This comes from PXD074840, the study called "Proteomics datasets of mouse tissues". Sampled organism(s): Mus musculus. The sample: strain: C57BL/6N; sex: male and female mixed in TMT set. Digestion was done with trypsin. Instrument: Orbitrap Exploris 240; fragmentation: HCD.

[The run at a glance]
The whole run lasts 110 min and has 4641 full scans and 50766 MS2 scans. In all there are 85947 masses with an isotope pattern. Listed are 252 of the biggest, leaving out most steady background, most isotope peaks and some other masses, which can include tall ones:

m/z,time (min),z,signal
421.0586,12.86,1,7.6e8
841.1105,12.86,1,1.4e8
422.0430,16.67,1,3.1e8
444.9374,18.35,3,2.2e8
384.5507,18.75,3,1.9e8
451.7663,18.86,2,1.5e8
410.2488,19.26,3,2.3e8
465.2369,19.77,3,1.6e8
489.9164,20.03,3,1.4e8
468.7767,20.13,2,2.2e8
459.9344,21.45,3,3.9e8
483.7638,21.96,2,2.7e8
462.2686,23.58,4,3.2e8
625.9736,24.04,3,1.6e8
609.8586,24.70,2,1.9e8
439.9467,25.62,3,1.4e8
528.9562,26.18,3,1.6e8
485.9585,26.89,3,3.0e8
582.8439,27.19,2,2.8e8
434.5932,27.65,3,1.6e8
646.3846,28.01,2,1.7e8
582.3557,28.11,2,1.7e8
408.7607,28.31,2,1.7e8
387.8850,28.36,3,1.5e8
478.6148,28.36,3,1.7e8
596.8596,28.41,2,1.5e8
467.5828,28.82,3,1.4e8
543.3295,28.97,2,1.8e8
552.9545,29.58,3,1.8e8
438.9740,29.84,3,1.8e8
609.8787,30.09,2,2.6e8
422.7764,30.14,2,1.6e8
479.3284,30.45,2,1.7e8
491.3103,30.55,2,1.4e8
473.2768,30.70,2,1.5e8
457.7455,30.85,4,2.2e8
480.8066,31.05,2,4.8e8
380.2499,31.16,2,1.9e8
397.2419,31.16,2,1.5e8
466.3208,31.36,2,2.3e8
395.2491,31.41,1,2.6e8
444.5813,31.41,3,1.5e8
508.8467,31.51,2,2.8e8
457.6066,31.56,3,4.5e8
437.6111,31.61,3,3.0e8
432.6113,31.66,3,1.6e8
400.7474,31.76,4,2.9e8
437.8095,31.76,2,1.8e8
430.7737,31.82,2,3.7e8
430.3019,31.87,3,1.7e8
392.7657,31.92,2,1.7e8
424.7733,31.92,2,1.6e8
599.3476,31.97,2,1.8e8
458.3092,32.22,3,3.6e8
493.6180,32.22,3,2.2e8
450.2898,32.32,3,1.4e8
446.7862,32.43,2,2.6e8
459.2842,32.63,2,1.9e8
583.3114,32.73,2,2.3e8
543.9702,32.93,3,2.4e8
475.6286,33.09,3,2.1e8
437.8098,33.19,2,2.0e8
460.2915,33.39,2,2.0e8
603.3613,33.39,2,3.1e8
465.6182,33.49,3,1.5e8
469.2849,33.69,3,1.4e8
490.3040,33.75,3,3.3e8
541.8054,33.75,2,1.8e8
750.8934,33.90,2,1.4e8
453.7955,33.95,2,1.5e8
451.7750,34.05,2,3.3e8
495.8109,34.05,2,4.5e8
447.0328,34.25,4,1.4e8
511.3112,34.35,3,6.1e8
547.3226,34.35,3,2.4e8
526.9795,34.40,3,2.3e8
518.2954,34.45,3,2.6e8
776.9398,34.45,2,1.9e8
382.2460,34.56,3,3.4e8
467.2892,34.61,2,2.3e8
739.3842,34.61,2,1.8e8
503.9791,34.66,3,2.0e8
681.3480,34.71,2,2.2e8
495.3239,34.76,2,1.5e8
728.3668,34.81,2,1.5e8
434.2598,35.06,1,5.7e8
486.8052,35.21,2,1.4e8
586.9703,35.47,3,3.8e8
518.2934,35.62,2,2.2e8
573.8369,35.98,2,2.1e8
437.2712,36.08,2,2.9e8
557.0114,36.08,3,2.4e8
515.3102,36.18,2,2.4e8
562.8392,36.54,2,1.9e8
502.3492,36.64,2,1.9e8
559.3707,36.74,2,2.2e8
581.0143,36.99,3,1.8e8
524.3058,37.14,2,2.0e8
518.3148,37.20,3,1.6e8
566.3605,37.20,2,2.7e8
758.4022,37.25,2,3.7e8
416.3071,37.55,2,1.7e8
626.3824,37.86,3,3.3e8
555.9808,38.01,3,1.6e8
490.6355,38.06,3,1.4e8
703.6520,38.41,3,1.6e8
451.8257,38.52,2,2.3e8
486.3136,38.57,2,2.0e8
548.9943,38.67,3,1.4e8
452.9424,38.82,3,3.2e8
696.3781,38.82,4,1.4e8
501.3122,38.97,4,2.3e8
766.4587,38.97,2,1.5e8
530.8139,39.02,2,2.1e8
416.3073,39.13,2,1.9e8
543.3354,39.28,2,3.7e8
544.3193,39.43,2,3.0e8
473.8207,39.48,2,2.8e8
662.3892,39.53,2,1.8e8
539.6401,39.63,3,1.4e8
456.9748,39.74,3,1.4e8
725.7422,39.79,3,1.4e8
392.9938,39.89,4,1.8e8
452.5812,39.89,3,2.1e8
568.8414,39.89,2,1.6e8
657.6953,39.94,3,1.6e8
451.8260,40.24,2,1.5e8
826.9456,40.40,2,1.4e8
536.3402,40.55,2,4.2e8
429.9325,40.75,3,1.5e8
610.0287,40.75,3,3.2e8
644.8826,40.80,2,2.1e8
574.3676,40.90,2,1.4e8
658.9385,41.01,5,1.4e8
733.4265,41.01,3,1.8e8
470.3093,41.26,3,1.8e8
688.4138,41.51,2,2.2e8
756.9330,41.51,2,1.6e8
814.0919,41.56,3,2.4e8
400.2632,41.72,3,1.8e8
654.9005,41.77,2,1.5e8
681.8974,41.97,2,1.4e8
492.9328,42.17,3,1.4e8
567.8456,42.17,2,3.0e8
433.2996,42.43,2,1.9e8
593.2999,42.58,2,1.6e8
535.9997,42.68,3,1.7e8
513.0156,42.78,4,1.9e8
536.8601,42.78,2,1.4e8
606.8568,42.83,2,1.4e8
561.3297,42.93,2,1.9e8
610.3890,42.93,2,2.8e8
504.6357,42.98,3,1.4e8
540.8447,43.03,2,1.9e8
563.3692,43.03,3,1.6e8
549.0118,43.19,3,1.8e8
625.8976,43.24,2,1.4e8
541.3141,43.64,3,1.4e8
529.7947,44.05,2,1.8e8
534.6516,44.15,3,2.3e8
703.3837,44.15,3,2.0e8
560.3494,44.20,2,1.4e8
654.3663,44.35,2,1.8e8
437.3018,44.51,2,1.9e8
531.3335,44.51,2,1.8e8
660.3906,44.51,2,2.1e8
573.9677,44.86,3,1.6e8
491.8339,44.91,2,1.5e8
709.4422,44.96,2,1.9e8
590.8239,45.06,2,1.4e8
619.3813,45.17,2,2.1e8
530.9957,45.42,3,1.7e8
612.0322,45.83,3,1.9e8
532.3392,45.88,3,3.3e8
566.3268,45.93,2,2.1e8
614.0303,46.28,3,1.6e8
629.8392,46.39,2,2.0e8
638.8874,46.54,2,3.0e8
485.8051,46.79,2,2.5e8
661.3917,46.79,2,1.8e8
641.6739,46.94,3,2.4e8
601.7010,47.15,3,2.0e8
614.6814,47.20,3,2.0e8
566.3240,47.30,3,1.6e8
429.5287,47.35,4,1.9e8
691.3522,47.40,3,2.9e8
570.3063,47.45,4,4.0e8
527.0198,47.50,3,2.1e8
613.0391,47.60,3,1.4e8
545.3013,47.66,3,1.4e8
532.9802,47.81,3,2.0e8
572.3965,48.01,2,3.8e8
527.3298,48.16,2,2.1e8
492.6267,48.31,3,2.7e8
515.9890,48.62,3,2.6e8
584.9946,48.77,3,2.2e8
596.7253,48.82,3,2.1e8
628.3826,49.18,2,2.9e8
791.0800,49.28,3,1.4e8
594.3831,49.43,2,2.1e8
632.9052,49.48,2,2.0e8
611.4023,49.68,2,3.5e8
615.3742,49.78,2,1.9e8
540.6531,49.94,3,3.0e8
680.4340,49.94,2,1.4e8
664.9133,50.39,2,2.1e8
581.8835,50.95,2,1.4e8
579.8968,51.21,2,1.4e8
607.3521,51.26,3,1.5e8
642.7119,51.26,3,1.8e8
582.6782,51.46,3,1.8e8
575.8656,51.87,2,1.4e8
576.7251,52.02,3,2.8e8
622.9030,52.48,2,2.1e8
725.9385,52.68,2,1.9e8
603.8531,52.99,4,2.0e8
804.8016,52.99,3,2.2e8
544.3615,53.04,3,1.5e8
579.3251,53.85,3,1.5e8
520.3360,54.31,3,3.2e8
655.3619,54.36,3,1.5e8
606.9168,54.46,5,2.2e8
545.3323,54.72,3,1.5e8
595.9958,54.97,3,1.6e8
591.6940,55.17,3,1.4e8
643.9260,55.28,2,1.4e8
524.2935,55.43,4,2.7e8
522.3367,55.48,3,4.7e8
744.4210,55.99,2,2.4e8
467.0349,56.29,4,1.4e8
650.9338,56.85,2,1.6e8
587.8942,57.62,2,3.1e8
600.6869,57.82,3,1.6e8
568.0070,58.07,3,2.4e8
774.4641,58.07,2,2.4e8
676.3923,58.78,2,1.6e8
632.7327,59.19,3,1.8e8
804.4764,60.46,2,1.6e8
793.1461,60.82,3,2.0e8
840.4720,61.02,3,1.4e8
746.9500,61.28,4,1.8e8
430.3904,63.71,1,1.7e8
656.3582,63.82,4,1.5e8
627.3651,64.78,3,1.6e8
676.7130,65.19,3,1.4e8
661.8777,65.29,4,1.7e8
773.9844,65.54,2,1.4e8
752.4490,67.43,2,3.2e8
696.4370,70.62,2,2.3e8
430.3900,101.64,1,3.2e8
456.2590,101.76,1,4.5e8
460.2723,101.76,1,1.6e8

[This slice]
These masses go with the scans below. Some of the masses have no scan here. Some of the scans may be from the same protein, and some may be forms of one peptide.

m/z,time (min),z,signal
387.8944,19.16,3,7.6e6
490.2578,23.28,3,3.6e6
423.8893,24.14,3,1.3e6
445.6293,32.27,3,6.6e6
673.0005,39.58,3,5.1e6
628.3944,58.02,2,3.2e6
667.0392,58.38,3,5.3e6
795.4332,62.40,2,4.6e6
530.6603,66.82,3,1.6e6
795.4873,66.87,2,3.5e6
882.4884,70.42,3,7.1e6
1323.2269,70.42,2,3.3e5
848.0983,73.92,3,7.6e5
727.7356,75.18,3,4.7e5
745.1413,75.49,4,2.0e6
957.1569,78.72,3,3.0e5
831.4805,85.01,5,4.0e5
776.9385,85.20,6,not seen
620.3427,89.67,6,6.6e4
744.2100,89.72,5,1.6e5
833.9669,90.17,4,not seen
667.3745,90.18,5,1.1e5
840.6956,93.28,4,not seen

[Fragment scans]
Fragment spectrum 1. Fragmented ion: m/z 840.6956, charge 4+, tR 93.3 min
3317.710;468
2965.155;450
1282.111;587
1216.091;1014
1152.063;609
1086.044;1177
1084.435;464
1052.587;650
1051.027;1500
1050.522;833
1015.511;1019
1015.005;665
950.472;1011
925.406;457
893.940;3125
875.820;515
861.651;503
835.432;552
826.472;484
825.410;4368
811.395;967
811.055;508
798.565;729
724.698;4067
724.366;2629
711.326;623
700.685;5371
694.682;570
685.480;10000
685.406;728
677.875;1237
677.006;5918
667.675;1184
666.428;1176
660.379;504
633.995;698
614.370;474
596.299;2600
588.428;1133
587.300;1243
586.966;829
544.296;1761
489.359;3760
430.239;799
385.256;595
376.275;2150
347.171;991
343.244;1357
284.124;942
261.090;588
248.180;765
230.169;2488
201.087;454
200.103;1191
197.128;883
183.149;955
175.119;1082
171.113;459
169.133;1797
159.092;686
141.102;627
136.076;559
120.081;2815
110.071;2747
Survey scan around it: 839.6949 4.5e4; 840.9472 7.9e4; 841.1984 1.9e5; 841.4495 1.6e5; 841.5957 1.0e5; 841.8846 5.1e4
Peak assignments: 110.071 is H immonium, 120.081 is F immonium, 169.133 is PV-CO internal, 197.128 is PV internal, 201.087 is EA internal, 230.169 is intact tag, 261.090 is ME internal, 343.244 is y4++, 376.275 is y1+, 489.359 is y2+, 588.428 is y3+, 596.299 is b13+++, 633.995 is b14+++, 677.006 is b15+++, 685.480 is y4+, 700.685 is b16+++, 724.366 is b17+++, 724.698 is b17+++ isotope, 798.565 is y5+, 811.055 is b19+++, 811.395 is b19+++ isotope, 825.410 is b12++, 835.432 is b5+, 893.940 is b13++, 950.472 is b6+, 1015.005 is b15++, 1015.511 is b15++ isotope, 1050.522 is b16++, 1051.027 is b16++ isotope, 1086.044 is b17++, 1216.091 is b19++
Rank 1: [TMT6plex]-ELFESDLDRISDHLEAAMEMIPVLK[TMT6plex] - very high
From: Dimethylglycine dehydrogenase, mitochondrial (Dmgdh, Q9DBT9)

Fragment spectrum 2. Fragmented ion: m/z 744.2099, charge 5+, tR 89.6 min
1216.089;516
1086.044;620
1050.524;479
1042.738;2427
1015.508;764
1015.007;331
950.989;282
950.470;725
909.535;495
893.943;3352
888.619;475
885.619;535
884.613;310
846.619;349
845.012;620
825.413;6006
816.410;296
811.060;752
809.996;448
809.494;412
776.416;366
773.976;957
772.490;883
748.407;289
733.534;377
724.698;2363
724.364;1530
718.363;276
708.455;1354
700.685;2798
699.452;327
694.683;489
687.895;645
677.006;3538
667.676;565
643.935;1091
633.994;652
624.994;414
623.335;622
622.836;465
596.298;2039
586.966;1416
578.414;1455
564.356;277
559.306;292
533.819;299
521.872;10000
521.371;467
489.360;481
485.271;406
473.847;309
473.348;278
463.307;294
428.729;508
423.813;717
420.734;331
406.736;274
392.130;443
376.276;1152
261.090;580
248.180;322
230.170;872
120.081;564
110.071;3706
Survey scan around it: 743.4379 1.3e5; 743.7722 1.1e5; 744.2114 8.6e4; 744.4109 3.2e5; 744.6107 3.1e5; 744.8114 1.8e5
Against scan 1, the neutral mass is about 357.26 Da heavier. Recurring here: that scan's b15+++, b16++, b16+++, b17++, b17+++, b19++, b19+++ and y1+. Moved by the same mass, divided by the ion's charge: that scan's y2+ to 846.619 (y3+ here), y4+ to 1042.738 (y5+ here), y4++ to 521.872 (y5++ here).
Peak assignments: 110.071 is H immonium, 120.081 is F immonium, 230.170 is intact tag, 261.090 is ME internal, 376.276 is y1+, 392.130 is MEM internal, 423.813 is y3++, 473.348 is y4++, 473.847 is y4++ isotope, 521.872 is y5++, 578.414 is y6++, 596.298 is b13+++, 633.994 is b14+++, 643.935 is y7++, 677.006 is b15+++, 699.452 is y8-H2O++, 700.685 is b16+++, 708.455 is y8++, 724.364 is b17+++, 724.698 is b17+++ isotope, 733.534 is y2+, 748.407 is b4+, 773.976 is y9++, 809.494 is y10++, 809.996 is y10++ isotope, 811.060 is b19+++, 816.410 is b12-H2O++, 825.413 is b12++, 845.012 is y11++, 846.619 is y3+, 893.943 is b13++, 909.535 is y12++, 950.470 is b6+, 1015.007 is b15++, 1015.508 is b15++ isotope, 1042.738 is y5+, 1050.524 is b16++, 1086.044 is b17++, 1216.089 is b19++
Rank 1: [TMT6plex]-ELFESDLDRISDHLEAAMEMIPVLK[TMT6plex]K[TMT6plex] - very high
From: Dimethylglycine dehydrogenase, mitochondrial (Dmgdh, Q9DBT9)

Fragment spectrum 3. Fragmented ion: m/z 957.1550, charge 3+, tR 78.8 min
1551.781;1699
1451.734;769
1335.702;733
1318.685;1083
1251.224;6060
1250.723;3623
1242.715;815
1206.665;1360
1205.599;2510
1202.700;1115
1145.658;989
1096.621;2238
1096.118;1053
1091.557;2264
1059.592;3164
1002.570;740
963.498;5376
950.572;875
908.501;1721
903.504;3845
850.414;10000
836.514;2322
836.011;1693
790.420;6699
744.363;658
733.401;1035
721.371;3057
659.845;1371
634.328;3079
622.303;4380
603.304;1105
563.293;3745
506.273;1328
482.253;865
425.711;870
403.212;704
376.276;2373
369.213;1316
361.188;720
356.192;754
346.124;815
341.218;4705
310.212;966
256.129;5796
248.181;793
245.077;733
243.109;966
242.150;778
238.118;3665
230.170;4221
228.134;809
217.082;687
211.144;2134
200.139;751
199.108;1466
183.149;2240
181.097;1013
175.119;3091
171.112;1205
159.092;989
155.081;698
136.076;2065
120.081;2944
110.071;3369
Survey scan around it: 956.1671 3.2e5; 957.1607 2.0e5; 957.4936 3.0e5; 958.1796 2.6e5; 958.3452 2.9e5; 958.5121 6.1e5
Peak assignments: 120.081 is F immonium, 136.076 is Y immonium, 155.081 is GP internal, 171.112 is LG internal, 175.119 is y1+, 200.139 is NI-CO internal, 217.082 is TD internal, 228.134 is NI internal, 230.170 is intact tag, 242.150 is IQ internal, 243.109 is QN internal, 245.077 is DE internal, 341.218 is LGVA internal, 346.124 is TDE internal, 356.192 is IQN internal, 506.273 is y4+, 563.293 is y5+, 622.303 is b4+, 634.328 is y6+, 659.845 is y13-NH3++, 721.371 is b5+, 733.401 is y7+, 790.420 is y8+, 850.414 is b6+, 903.504 is y9+, 963.498 is b7+, 1002.570 is y10+, 1059.592 is y11+, 1091.557 is b8+, 1205.599 is b9+, 1206.665 is y12+, 1318.685 is b10+, 1335.702 is y13+, 1551.781 is y15+
Rank 1: [TMT6plex]-GGYDVEIQNITDEFGVLGVAGPYAR - very high
From: Dimethylglycine dehydrogenase, mitochondrial (Dmgdh, Q9DBT9)

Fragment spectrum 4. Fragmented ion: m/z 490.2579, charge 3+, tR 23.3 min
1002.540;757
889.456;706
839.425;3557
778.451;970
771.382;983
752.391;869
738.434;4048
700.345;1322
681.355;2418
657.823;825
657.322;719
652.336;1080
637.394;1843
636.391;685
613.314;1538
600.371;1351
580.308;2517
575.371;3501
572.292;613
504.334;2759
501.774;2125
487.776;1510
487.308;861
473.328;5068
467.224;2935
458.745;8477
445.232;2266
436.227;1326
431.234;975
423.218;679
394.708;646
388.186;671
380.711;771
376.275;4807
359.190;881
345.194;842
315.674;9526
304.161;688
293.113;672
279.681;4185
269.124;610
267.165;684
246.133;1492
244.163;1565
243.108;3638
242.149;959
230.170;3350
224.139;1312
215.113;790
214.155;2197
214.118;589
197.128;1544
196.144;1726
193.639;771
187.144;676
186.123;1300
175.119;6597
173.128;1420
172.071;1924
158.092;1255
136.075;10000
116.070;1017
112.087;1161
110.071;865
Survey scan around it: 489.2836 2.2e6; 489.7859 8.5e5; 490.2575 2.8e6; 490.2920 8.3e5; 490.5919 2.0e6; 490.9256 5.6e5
Peak assignments: 112.087 is R-NH3 immonium, 136.075 is Y immonium, 158.092 is y1-NH3+, 175.119 is y1+, 193.639 is b1++, 230.170 is intact tag, 293.113 is YE internal, 304.161 is y2+, 315.674 is b3++, 359.190 is b4++, 394.708 is b5++, 436.227 is b6-H2O++, 445.232 is b6++, 467.224 is y3+, 501.774 is b7++, 580.308 is y4+, 613.314 is b3-NH3+, 681.355 is y5+, 700.345 is b4-NH3+, 752.391 is y6+, 771.382 is b5-NH3+, 839.425 is y7+, 889.456 is b6+, 1002.540 is b7+
Rank 1: [TMT6plex]-REDSATLYER - very high
From: Dimethylglycine dehydrogenase, mitochondrial (Dmgdh, Q9DBT9)

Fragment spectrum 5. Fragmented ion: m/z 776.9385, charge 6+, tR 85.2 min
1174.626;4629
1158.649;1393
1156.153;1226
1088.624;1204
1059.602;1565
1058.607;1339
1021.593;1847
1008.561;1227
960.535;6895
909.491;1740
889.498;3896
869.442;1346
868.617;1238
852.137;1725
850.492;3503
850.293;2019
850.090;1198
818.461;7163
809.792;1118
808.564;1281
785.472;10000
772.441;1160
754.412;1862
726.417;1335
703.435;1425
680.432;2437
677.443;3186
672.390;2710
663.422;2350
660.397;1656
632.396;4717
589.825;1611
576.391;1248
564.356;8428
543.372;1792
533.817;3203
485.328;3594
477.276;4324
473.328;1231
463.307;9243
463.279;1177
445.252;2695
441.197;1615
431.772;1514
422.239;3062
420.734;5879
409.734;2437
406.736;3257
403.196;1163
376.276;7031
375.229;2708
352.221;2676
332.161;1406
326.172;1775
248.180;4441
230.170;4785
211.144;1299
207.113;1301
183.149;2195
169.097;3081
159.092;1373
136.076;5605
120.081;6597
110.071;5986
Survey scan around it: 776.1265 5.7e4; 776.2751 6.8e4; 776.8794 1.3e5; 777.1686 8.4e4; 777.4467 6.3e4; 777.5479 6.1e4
Peak assignments: none
Rank 1: unknown

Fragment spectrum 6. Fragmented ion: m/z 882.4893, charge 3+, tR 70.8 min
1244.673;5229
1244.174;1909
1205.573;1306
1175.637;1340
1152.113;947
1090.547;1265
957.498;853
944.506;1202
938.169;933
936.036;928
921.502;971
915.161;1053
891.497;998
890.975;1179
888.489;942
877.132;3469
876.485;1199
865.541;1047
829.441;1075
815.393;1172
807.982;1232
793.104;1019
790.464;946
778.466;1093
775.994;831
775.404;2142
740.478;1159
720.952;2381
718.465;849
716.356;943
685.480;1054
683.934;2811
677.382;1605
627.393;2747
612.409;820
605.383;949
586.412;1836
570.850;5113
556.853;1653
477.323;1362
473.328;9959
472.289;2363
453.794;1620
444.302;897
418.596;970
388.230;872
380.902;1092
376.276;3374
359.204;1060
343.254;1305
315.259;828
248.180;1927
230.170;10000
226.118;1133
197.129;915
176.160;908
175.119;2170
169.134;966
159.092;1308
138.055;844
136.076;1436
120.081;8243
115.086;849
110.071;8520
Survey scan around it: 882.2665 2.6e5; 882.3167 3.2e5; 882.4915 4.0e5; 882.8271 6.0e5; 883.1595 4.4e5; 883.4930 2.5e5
Peak assignments: 120.081 is F immonium, 230.170 is intact tag, 315.259 is a1+, 343.254 is b1+, 376.276 is y1+, 444.302 is b2+, 477.323 is y2+, 605.383 is y3+, 718.465 is y4+, 720.952 is y8++, 775.404 is b5+, 778.466 is y9++, 865.541 is y5+, 876.485 is p-H2O+++, 888.489 is b6+, 890.975 is b12++, 936.036 is y12++, 1090.547 is b8+, 1152.113 is y16++, 1205.573 is b9+
Rank 1: [TMT6plex]-LTSEDLSDDAFK[TMT6plex]FLQTK[TMT6plex] - very high
From: Dimethylglycine dehydrogenase, mitochondrial (Dmgdh, Q9DBT9)

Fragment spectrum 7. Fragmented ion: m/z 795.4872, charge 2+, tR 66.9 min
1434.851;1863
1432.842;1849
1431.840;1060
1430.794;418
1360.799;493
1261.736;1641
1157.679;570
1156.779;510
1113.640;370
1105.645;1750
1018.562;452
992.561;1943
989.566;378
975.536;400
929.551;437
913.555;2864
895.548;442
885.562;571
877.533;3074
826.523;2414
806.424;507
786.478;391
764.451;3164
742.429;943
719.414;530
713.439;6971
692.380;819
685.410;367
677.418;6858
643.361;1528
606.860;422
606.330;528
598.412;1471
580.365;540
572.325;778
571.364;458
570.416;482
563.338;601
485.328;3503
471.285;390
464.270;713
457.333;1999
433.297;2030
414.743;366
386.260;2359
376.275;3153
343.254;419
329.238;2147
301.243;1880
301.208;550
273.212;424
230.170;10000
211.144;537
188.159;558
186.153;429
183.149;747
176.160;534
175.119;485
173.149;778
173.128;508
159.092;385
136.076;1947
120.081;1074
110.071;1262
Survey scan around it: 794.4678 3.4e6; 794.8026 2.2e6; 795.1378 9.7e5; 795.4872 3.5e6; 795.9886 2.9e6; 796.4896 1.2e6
Peak assignments: 120.081 is F immonium, 230.170 is intact tag, 301.243 is a1+, 329.238 is b1+, 376.275 is y1+, 386.260 is b2+, 433.297 is y2+, 457.333 is a3+, 485.328 is b3+, 563.338 is y3-NH3+, 570.416 is a4+, 580.365 is y3+, 598.412 is b4+, 677.418 is y4+, 713.439 is b5+, 764.451 is y5+, 786.478 is p-H2O++, 826.523 is b6+, 877.533 is y6+, 885.562 is a7+, 895.548 is b7-H2O+, 913.555 is b7+, 975.536 is y7-NH3+, 992.561 is y7+, 1105.645 is y8+, 1157.679 is b9+, 1261.736 is y10+
Rank 1: [TMT6plex]-VGVIDLSPFGK[TMT6plex] - very high
From: Dimethylglycine dehydrogenase, mitochondrial (Dmgdh, Q9DBT9)

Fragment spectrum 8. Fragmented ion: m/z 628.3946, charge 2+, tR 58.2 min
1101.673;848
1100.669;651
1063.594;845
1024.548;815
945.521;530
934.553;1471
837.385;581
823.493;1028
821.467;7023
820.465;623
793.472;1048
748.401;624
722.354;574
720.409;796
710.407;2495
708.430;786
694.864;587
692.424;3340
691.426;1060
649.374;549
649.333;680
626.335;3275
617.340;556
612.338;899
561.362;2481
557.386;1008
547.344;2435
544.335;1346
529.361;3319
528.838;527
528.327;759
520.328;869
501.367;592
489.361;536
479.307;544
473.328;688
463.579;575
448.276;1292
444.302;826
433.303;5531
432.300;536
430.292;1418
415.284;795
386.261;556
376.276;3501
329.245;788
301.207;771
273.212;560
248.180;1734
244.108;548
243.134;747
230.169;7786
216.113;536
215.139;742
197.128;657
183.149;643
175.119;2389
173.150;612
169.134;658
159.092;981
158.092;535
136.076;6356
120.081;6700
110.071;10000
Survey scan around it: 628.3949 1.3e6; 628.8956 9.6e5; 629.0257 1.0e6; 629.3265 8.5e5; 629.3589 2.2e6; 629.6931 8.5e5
Peak assignments: 120.081 is F immonium, 230.169 is intact tag, 273.212 is a1+, 301.207 is b1+, 376.276 is y1+, 448.276 is b2+, 547.344 is b3+, 691.426 is y4-H2O+, 692.424 is y4-NH3+
Rank 1: [TMT6plex]-AFVVSFK[TMT6plex] - moderate
From: Phosphopantothenate--cysteine ligase (Ppcs, Q8VDG5), if the peptide is right

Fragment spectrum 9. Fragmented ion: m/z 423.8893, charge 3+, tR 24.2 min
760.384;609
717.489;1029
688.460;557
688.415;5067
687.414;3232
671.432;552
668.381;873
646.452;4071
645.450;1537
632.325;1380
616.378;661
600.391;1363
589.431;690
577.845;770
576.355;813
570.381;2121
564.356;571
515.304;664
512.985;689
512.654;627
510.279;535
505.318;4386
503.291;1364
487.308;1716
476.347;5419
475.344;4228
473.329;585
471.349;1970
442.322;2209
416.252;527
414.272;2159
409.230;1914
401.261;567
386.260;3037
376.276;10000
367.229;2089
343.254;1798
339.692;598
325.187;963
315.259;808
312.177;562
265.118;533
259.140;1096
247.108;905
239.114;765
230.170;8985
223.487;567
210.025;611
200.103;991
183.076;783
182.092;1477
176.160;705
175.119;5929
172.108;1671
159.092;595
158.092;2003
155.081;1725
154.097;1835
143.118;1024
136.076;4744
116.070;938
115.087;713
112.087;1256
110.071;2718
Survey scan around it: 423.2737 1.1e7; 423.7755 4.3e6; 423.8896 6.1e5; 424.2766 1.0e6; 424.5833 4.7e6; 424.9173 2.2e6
Peak assignments: 110.071 is H immonium, 112.087 is R-NH3 immonium, 158.092 is y1-NH3+, 159.092 is W immonium, 175.119 is y1+, 230.170 is intact tag, 312.177 is y2+, 409.230 is y3+, 416.252 is b1+, 510.279 is y4+, 632.325 is b3+, 760.384 is b4+
Rank 1: [TMT6plex]-WSEQTPHR - very high
From: Plasminogen (Plg, P20918)

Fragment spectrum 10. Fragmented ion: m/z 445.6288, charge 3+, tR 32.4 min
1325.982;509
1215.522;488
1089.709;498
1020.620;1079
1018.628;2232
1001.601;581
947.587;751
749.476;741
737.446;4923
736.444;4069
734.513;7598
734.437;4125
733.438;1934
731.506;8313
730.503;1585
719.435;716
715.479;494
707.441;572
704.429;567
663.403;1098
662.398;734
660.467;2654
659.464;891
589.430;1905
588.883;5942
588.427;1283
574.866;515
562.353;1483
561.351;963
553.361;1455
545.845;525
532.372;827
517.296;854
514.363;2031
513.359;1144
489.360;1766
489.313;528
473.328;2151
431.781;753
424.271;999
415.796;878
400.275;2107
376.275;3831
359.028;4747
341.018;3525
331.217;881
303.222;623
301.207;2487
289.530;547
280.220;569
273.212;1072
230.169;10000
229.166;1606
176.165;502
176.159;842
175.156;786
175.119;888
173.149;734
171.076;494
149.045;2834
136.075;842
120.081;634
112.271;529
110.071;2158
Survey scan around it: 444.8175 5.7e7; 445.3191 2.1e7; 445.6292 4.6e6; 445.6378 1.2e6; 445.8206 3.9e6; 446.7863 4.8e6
Peak assignments: none
Rank 1: unidentified

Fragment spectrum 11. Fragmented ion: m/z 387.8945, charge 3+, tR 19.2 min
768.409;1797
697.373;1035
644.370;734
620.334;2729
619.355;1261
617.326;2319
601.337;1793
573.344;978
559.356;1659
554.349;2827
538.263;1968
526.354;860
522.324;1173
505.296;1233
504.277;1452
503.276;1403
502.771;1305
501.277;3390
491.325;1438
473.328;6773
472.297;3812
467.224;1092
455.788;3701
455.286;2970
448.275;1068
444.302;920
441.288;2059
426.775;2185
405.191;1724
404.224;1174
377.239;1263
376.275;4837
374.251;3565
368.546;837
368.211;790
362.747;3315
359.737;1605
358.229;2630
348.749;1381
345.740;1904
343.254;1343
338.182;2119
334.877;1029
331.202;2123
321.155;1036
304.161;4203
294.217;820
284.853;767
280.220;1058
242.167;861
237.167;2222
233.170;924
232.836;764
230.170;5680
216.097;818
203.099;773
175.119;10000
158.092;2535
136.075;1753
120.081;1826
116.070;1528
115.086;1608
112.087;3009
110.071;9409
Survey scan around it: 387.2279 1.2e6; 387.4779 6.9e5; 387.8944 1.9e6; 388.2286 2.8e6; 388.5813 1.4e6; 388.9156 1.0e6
Peak assignments: 112.087 is R-NH3 immonium, 120.081 is F immonium, 158.092 is y1-NH3+, 175.119 is y1+, 230.170 is intact tag, 331.202 is b4++, 377.239 is b1+, 404.224 is y3+, 448.275 is b2+, 501.277 is y4+, 505.296 is b3+, 644.370 is b4-NH3+, 697.373 is y6-NH3+, 768.409 is y7-NH3+
Rank 1: [TMT6plex]-FAGRPTQR - very high
From: Dimethylglycine dehydrogenase, mitochondrial (Dmgdh, Q9DBT9)

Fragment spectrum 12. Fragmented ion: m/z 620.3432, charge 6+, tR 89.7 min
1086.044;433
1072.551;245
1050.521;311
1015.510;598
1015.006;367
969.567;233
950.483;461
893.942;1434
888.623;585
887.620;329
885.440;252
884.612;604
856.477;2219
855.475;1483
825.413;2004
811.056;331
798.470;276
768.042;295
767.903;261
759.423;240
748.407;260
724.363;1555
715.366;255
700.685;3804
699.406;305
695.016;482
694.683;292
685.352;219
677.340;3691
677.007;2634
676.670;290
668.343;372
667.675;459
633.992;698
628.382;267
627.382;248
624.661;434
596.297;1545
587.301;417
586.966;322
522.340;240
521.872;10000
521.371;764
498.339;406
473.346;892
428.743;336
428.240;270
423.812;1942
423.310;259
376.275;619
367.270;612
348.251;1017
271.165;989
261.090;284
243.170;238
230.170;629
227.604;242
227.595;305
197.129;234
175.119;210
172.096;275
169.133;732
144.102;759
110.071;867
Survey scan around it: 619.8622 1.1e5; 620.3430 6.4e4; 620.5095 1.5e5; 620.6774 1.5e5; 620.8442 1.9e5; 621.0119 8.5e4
Same neutral mass as scan 2, at another charge and at about the same time. The peaks in common include that scan's b16+++, b17++, b17+++, b19+++, y1+, y3++, y4++ and y5++.
Peak assignments: 110.071 is H immonium, 169.133 is PV-CO internal, 197.129 is PV internal, 230.170 is intact tag, 261.090 is ME internal, 348.251 is y5+++, 367.270 is y2++, 376.275 is y1+, 423.812 is y3++, 473.346 is y4++, 521.872 is y5++, 596.297 is b13+++, 633.992 is b14+++, 677.007 is b15+++, 677.340 is b15+++ isotope, 700.685 is b16+++, 724.363 is b17+++, 748.407 is b4+, 767.903 is b11++, 768.042 is b18+++, 811.056 is b19+++, 825.413 is b12++, 893.942 is b13++, 1015.006 is b15++, 1015.510 is b15++ isotope, 1050.521 is b16++, 1086.044 is b17++
Rank 1: [TMT6plex]-ELFESDLDRISDHLEAAMEMIPVLK[TMT6plex]K[TMT6plex] - very high
From: Dimethylglycine dehydrogenase, mitochondrial (Dmgdh, Q9DBT9)

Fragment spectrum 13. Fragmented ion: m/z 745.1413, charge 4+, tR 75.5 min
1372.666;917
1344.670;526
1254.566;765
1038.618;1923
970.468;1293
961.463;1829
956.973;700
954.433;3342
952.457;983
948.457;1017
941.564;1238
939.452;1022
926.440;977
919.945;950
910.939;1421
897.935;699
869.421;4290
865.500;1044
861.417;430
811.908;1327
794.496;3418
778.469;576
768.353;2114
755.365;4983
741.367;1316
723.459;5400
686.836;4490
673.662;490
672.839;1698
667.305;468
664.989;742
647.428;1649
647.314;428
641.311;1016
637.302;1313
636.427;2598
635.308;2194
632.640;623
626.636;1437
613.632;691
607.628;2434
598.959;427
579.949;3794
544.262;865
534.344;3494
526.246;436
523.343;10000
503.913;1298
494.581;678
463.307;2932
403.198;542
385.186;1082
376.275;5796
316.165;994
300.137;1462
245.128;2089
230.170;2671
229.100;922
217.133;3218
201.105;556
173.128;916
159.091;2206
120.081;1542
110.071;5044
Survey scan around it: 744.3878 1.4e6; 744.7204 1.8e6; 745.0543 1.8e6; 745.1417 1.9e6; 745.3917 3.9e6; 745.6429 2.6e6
Peak assignments: 110.071 is H immonium, 120.081 is F immonium, 159.091 is W immonium, 217.133 is PF-CO internal, 230.170 is intact tag, 245.128 is PF internal, 316.165 is PFA internal, 376.275 is y1+, 403.198 is PFAS internal, 503.913 is b9+++, 523.343 is y2+, 544.262 is b6++, 579.949 is b11+++, 613.632 is b12+++, 636.427 is y3+, 637.302 is b7++, 647.314 is b13+++, 686.836 is b8++, 723.459 is y4+, 755.365 is b9++, 794.496 is y5+, 811.908 is b10++, 861.417 is b4+, 869.421 is b11++, 910.939 is b12-H2O++, 919.945 is b12++, 941.564 is y6+, 961.463 is b13-H2O++, 970.468 is b13++, 1038.618 is y7+, 1344.670 is a8+, 1372.666 is b8+
Rank 1: [TMT6plex]-WC[Carbamidomethyl]ERPEWVHLDTTPFASLFK[TMT6plex] - very high
From: Glucose-6-phosphatase catalytic subunit 1 (G6pc1, P35576)
Likely also present: [TMT6plex]-YC[Carbamidomethyl]NTWPMAISMLASK[TMT6plex], 3+, precursor 744.39. Ions: 463.307 is y2+, 534.344 is y3+, 647.428 is y4+, 667.305 is b3+, 768.353 is b4+, 778.469 is y5+, 865.500 is y6+, 954.433 is b5+

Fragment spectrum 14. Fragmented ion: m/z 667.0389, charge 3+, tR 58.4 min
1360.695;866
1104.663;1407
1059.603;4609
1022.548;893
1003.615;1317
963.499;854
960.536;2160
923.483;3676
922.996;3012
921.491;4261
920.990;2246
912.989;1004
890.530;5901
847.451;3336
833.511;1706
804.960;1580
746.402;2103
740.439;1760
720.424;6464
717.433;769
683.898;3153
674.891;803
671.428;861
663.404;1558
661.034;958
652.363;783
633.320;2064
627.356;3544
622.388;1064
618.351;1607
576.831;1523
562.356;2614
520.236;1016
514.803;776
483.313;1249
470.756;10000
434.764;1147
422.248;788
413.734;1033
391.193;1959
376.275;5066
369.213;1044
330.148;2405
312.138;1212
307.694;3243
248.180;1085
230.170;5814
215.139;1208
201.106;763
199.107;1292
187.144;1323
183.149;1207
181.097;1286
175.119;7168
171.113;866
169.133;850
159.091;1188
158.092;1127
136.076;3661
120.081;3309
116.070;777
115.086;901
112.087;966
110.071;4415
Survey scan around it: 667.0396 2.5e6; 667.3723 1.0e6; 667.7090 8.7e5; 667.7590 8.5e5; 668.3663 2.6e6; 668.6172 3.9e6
Peak assignments: 112.087 is R-NH3 immonium, 158.092 is y1-NH3+, 175.119 is y1+, 187.144 is LT-CO internal, 215.139 is LT internal, 230.170 is intact tag, 391.193 is y3+, 470.756 is b7++, 483.313 is b3+, 520.236 is y4+, 576.831 is b9++, 618.351 is b10-H2O++, 622.388 is b4-NH3+, 627.356 is b10++, 633.320 is y5+, 661.034 is p-H2O+++, 674.891 is b11-H2O++, 683.898 is b11++, 740.439 is b12++, 746.402 is y6+, 804.960 is b13++, 847.451 is y7+, 923.483 is b7-NH3+, 960.536 is y8+, 1022.548 is b8-NH3+, 1059.603 is y9+, 1360.695 is y12+
Rank 1: [TMT6plex]-GPVREGDVLTLLESER - very high
From: Small ribosomal subunit protein eS28 (Rps28, P62858)

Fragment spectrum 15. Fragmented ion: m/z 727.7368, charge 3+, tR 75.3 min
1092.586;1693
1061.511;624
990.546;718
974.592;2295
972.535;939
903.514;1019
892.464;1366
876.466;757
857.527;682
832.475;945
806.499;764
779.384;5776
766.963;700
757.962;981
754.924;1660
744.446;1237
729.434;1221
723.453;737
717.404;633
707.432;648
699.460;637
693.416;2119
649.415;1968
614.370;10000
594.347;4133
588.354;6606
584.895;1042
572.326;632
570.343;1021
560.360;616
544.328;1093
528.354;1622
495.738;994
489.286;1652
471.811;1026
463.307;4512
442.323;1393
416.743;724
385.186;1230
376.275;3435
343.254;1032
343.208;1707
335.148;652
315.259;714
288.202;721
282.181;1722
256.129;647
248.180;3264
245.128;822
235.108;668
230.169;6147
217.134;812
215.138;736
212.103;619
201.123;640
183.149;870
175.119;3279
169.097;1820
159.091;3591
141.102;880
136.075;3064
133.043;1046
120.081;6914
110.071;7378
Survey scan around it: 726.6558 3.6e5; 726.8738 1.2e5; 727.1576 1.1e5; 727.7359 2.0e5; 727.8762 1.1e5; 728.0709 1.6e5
Peak assignments: 120.081 is F immonium, 133.043 is C(cam) immonium, 136.075 is Y immonium, 175.119 is y1+, 230.169 is intact tag, 489.286 is b3+, 560.360 is a4+, 570.343 is b4-H2O+, 588.354 is b4+, 779.384 is y6+, 832.475 is b6+, 892.464 is y7+, 903.514 is b7+, 972.535 is b8-H2O+, 990.546 is b8+, 1092.586 is y9+
Rank 1: [TMT6plex]-SATVPFASVSLIPYC[Carbamidomethyl]LAR - very high
From: Glucose-6-phosphatase catalytic subunit 1 (G6pc1, P35576)

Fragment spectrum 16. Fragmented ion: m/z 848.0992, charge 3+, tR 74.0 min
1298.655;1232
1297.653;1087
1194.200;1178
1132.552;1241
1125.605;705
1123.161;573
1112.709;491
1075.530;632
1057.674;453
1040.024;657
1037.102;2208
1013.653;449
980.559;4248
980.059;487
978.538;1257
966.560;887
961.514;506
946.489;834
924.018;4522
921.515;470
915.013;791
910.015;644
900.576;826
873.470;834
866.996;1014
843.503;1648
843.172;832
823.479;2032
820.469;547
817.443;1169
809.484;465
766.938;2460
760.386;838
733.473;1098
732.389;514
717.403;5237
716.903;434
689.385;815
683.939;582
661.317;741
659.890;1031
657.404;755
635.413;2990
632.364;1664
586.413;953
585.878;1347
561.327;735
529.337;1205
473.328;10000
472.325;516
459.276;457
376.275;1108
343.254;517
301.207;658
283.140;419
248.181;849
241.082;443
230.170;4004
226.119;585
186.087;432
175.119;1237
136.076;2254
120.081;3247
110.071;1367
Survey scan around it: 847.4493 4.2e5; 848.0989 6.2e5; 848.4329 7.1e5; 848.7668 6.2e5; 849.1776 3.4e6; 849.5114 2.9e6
Peak assignments: 120.081 is F immonium, 136.076 is Y immonium, 175.119 is y1+, 230.170 is intact tag, 343.254 is b1+, 561.327 is b3+, 632.364 is b4+, 657.404 is y6+, 689.385 is b5+, 817.443 is b6+, 820.469 is y7+, 921.515 is y8+, 946.489 is b7+, 961.514 is y9-NH3+, 978.538 is y9+, 1075.530 is b8+, 1125.605 is y10+, 1132.552 is b9+, 1297.653 is y12+, 1298.655 is y12+ isotope
Rank 1: [TMT6plex]-IMSAGQEEGIGDFGTYALNALR - very high
From: Dimethylglycine dehydrogenase, mitochondrial (Dmgdh, Q9DBT9)

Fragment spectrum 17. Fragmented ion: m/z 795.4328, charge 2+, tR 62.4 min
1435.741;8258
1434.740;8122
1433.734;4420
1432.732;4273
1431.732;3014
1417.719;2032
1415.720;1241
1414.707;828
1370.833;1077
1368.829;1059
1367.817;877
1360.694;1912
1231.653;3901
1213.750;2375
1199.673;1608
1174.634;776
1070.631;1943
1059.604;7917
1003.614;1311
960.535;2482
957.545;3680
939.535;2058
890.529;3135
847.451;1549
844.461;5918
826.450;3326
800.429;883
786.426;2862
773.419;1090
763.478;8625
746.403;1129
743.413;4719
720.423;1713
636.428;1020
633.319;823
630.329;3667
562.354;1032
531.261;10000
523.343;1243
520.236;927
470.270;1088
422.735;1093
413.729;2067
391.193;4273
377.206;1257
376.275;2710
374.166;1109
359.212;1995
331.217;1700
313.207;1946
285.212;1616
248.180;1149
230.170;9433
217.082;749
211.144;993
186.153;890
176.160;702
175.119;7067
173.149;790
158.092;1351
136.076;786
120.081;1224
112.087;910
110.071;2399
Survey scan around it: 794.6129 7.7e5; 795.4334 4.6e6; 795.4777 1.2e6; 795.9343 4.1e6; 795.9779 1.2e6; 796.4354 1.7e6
Compared with scan 14, this peptide measures about 409.24 Da lighter. The peaks in common include scan 14's y1+, y3+, y4+, y5+, y6+, y7+, y8+ and y9+.
Peak assignments: 112.087 is R-NH3 immonium, 158.092 is y1-NH3+, 175.119 is y1+, 217.082 is ES internal, 230.170 is intact tag, 331.217 is a1+, 359.212 is b1+, 374.166 is y3-NH3+, 391.193 is y3+, 520.236 is y4+, 531.261 is b3+, 630.329 is b4+, 633.319 is y5+, 743.413 is b5+, 746.403 is y6+, 786.426 is p-H2O++, 826.450 is b6-H2O+, 844.461 is b6+, 847.451 is y7+, 939.535 is b7-H2O+, 957.545 is b7+, 960.535 is y8+, 1059.604 is y9+, 1070.631 is b8+, 1174.634 is y10+, 1199.673 is b9+, 1231.653 is y11+
Rank 1: [TMT6plex]-EGDVLTLLESER - very high
From: Small ribosomal subunit protein eS28 (Rps28, P62858)

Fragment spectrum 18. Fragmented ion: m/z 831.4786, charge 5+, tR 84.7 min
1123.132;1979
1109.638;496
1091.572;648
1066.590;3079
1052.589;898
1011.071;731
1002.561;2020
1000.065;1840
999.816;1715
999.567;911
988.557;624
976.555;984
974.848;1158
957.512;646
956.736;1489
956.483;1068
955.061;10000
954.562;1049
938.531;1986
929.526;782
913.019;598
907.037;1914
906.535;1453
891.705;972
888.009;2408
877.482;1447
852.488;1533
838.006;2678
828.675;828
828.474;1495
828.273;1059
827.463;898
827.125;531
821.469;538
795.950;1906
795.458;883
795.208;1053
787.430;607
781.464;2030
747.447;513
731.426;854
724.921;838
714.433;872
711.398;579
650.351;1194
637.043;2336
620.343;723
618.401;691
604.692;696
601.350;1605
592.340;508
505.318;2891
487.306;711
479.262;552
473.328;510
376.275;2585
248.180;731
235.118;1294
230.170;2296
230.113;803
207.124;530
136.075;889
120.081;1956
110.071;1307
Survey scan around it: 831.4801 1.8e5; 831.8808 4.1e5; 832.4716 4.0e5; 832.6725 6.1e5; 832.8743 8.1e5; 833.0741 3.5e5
Peak assignments: 110.071 is H immonium, 120.081 is F immonium, 207.124 is PH-CO internal, 230.113 is TQ internal, 230.170 is intact tag, 235.118 is PH internal, 376.275 is y1+, 487.306 is b3+, 505.318 is y2+, 601.350 is b4+, 604.692 is y12+++, 620.343 is y3+, 637.043 is y13+++, 714.433 is b5+, 724.921 is y9++, 731.426 is b9++, 781.464 is y10++, 787.430 is b10-NH3++, 795.950 is b10++, 827.125 is b18+++, 827.463 is b18+++ isotope, 828.474 is b6+, 838.006 is y11++, 852.488 is b11++, 877.482 is y6+, 888.009 is b12++, 906.535 is y12++, 907.037 is y12++ isotope, 929.526 is b13-H2O++, 938.531 is b13++, 955.061 is y13++, 957.512 is b7+, 976.555 is y7+, 1002.561 is b14++, 1066.590 is b15++, 1091.572 is y8+, 1123.132 is b16++
Rank 1: [TMT6plex]-GSLNINEFK[TMT6plex]ELATQQLPHLLK[TMT6plex]DVGSLDEK[TMT6plex] - very high
From: Protein S100-A13 (S100a13, P97352)

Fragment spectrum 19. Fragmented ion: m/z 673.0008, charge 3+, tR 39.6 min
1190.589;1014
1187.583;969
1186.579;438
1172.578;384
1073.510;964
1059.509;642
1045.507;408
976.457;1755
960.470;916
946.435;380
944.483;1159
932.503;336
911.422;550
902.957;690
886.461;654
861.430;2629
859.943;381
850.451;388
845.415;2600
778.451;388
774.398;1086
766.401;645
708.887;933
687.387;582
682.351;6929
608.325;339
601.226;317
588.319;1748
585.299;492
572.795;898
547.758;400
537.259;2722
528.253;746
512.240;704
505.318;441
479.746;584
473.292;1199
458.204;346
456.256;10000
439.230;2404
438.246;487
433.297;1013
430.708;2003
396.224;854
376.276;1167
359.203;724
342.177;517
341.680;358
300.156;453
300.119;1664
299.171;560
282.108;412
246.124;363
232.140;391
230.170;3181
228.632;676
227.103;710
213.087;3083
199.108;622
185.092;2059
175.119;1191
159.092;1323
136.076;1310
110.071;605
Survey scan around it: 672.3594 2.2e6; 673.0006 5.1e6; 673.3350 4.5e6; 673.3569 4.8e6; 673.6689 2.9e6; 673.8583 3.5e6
Peak assignments: 136.076 is Y immonium, 159.092 is W immonium, 175.119 is y1+, 185.092 is a2+, 199.108 is PE-CO internal, 213.087 is b2+, 227.103 is PE internal, 228.632 is y4++, 230.170 is intact tag, 282.108 is b3-H2O+, 300.119 is b3+, 341.680 is y6++, 342.177 is y3-NH3+, 359.203 is y3+, 438.246 is y4-H2O+, 439.230 is y4-NH3+, 456.256 is y4+, 473.292 is DK[TMT6plex] internal, 479.746 is b6++, 528.253 is b7-H2O++, 537.259 is b7++, 585.299 is y5+, 588.319 is DK[TMT6plex]D internal, 601.226 is b5+, 682.351 is y6+, 687.387 is DK[TMT6plex]DV internal, 708.887 is y10++, 766.401 is y11++, 774.398 is WDK[TMT6plex]D internal, 845.415 is y7+, 902.957 is y13++, 944.483 is y8+, 960.470 is y14++, 1059.509 is y9+, 1073.510 is b7+, 1172.578 is b8+
Rank 1: PDSWDK[TMT6plex]DVYPEPPSR - very high
From: NADH dehydrogenase [ubiquinone] 1 beta subcomplex subunit 10 (Ndufb10, Q9DCS9)

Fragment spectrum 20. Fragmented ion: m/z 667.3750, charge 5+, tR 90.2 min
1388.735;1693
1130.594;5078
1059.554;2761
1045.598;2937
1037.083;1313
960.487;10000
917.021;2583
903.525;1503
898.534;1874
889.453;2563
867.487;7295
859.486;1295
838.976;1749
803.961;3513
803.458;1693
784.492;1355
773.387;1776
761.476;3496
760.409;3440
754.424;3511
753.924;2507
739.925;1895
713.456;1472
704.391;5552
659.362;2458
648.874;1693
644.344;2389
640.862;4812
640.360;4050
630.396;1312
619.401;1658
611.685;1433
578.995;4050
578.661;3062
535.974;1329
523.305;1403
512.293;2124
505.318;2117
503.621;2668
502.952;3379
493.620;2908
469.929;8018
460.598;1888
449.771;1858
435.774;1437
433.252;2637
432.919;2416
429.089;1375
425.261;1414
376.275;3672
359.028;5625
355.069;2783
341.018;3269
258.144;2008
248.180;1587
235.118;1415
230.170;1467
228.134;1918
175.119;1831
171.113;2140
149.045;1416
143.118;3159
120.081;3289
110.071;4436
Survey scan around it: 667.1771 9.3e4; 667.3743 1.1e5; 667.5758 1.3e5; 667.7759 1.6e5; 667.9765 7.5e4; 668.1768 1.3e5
Peak assignments: 110.071 is H immonium, 120.081 is F immonium, 143.118 is VA-CO internal, 171.113 is VA internal, 175.119 is y1+, 228.134 is QV internal, 230.170 is intact tag, 235.118 is PH internal, 258.144 is LSG internal, 425.261 is y3+, 449.771 is b6++, 469.929 is b10+++, 502.952 is b11+++, 512.293 is y4+, 523.305 is b7++, 535.974 is b12+++, 578.661 is b14+++, 578.995 is b14+++ isotope, 611.685 is b15+++, 619.401 is b3+, 640.360 is b9++, 640.862 is b9++ isotope, 659.362 is y5+, 704.391 is b10++, 753.924 is b11++, 754.424 is b11++ isotope, 760.409 is y6+, 761.476 is b5+, 803.458 is b12++, 838.976 is b13++, 867.487 is b14++, 889.453 is y7+, 898.534 is b6+, 917.021 is b15++, 960.487 is y8+, 1037.083 is b18-NH3++, 1045.598 is b7+, 1059.554 is y9+, 1130.594 is y10+
Rank 1: [TMT6plex]-IYLAAHFPHQVVAGVLSGIAVAETFSHIR - very high
From: Glucose-6-phosphatase catalytic subunit 1 (G6pc1, P35576)

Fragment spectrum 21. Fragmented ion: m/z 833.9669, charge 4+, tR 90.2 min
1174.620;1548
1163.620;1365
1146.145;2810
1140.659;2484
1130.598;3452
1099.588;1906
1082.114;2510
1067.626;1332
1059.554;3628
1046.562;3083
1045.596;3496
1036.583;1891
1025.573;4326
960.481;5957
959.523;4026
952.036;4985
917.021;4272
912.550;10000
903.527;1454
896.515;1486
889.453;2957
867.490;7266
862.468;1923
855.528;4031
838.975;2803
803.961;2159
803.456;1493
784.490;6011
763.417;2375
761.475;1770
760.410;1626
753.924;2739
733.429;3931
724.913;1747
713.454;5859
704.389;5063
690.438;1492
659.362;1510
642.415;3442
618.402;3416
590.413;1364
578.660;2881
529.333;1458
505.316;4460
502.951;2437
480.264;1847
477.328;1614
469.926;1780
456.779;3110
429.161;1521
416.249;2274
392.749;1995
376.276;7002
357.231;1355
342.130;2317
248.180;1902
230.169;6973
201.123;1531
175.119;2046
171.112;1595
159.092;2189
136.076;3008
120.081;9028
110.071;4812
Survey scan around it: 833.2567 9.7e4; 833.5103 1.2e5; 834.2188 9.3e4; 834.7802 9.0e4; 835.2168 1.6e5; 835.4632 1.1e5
The same neutral mass as scan 20, in a different charge state and at about the same time. Shared peaks include scan 20's b15++, y1+, y5+, y6+, y7+, y8+, y9+ and y10+.
Peak assignments: 110.071 is H immonium, 120.081 is F immonium, 136.076 is Y immonium, 175.119 is y1+, 230.169 is intact tag, 469.926 is b10+++, 502.951 is b11+++, 578.660 is b14+++, 659.362 is y5+, 690.438 is b4+, 704.389 is b10++, 753.924 is b11++, 760.410 is y6+, 761.475 is b5+, 763.417 is y22+++, 803.456 is b12++, 803.961 is b12++ isotope, 838.975 is b13++, 867.490 is b14++, 889.453 is y7+, 917.021 is b15++, 960.481 is y8+, 1036.583 is b18-H2O++, 1045.596 is b7+, 1059.554 is y9+, 1130.598 is y10+
Rank 1: [TMT6plex]-IYLAAHFPHQVVAGVLSGIAVAETFSHIR - very high
From: Glucose-6-phosphatase catalytic subunit 1 (G6pc1, P35576)

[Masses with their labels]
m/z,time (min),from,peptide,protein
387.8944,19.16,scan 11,[TMT6plex]-FAGRPTQR,Dmgdh
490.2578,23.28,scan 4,[TMT6plex]-REDSATLYER,Dmgdh
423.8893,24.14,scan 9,[TMT6plex]-WSEQTPHR,Plg
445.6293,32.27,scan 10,unlabelled,-
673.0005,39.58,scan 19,PDSWDK[TMT6plex]DVYPEPPSR,Ndufb10
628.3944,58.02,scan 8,[TMT6plex]-AFVVSFK[TMT6plex] (uncertain),"Ppcs, if the peptide is right"
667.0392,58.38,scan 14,[TMT6plex]-GPVREGDVLTLLESER,Rps28
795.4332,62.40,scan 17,[TMT6plex]-EGDVLTLLESER,Rps28
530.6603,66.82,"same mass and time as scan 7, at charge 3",[TMT6plex]-VGVIDLSPFGK[TMT6plex],Dmgdh
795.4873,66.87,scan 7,[TMT6plex]-VGVIDLSPFGK[TMT6plex],Dmgdh
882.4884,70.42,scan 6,[TMT6plex]-LTSEDLSDDAFK[TMT6plex]FLQTK[TMT6plex],Dmgdh
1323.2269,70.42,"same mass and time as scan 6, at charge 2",[TMT6plex]-LTSEDLSDDAFK[TMT6plex]FLQTK[TMT6plex],Dmgdh
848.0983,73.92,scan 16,[TMT6plex]-IMSAGQEEGIGDFGTYALNALR,Dmgdh
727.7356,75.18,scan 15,[TMT6plex]-SATVPFASVSLIPYC[Carbamidomethyl]LAR,G6pc1
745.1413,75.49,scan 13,[TMT6plex]-WC[Carbamidomethyl]ERPEWVHLDTTPFASLFK[TMT6plex],G6pc1
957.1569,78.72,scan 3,[TMT6plex]-GGYDVEIQNITDEFGVLGVAGPYAR,Dmgdh
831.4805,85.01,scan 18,[TMT6plex]-GSLNINEFK[TMT6plex]ELATQQLPHLLK[TMT6plex]DVGSLDEK[TMT6plex],S100a13
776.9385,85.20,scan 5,unlabelled,-
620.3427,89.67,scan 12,[TMT6plex]-ELFESDLDRISDHLEAAMEMIPVLK[TMT6plex]K[TMT6plex],Dmgdh
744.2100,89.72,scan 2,[TMT6plex]-ELFESDLDRISDHLEAAMEMIPVLK[TMT6plex]K[TMT6plex],Dmgdh
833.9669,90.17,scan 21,[TMT6plex]-IYLAAHFPHQVVAGVLSGIAVAETFSHIR,G6pc1
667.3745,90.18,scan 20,[TMT6plex]-IYLAAHFPHQVVAGVLSGIAVAETFSHIR,G6pc1
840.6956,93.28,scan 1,[TMT6plex]-ELFESDLDRISDHLEAAMEMIPVLK[TMT6plex],Dmgdh

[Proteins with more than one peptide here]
- Scans 1, 2, 3, 4, 6, 7, 11, 12 and 16: 8 peptides of Dimethylglycine dehydrogenase, mitochondrial (Dmgdh, Q9DBT9). These scans cover residues 329-354, 456-463, 522-532, 607-631, 637-653 and 681-712 of its 869 residues.
- Scans 13, 15, 20 and 21: 3 peptides of Glucose-6-phosphatase catalytic subunit 1 (G6pc1, P35576). These scans cover residues 171-199, 244-263 and 330-347 of its 357 residues.
- Scans 14 and 17: 2 peptides of Small ribosomal subunit protein eS28 (Rps28, P62858). These scans cover residues 48-63 of its 69 residues.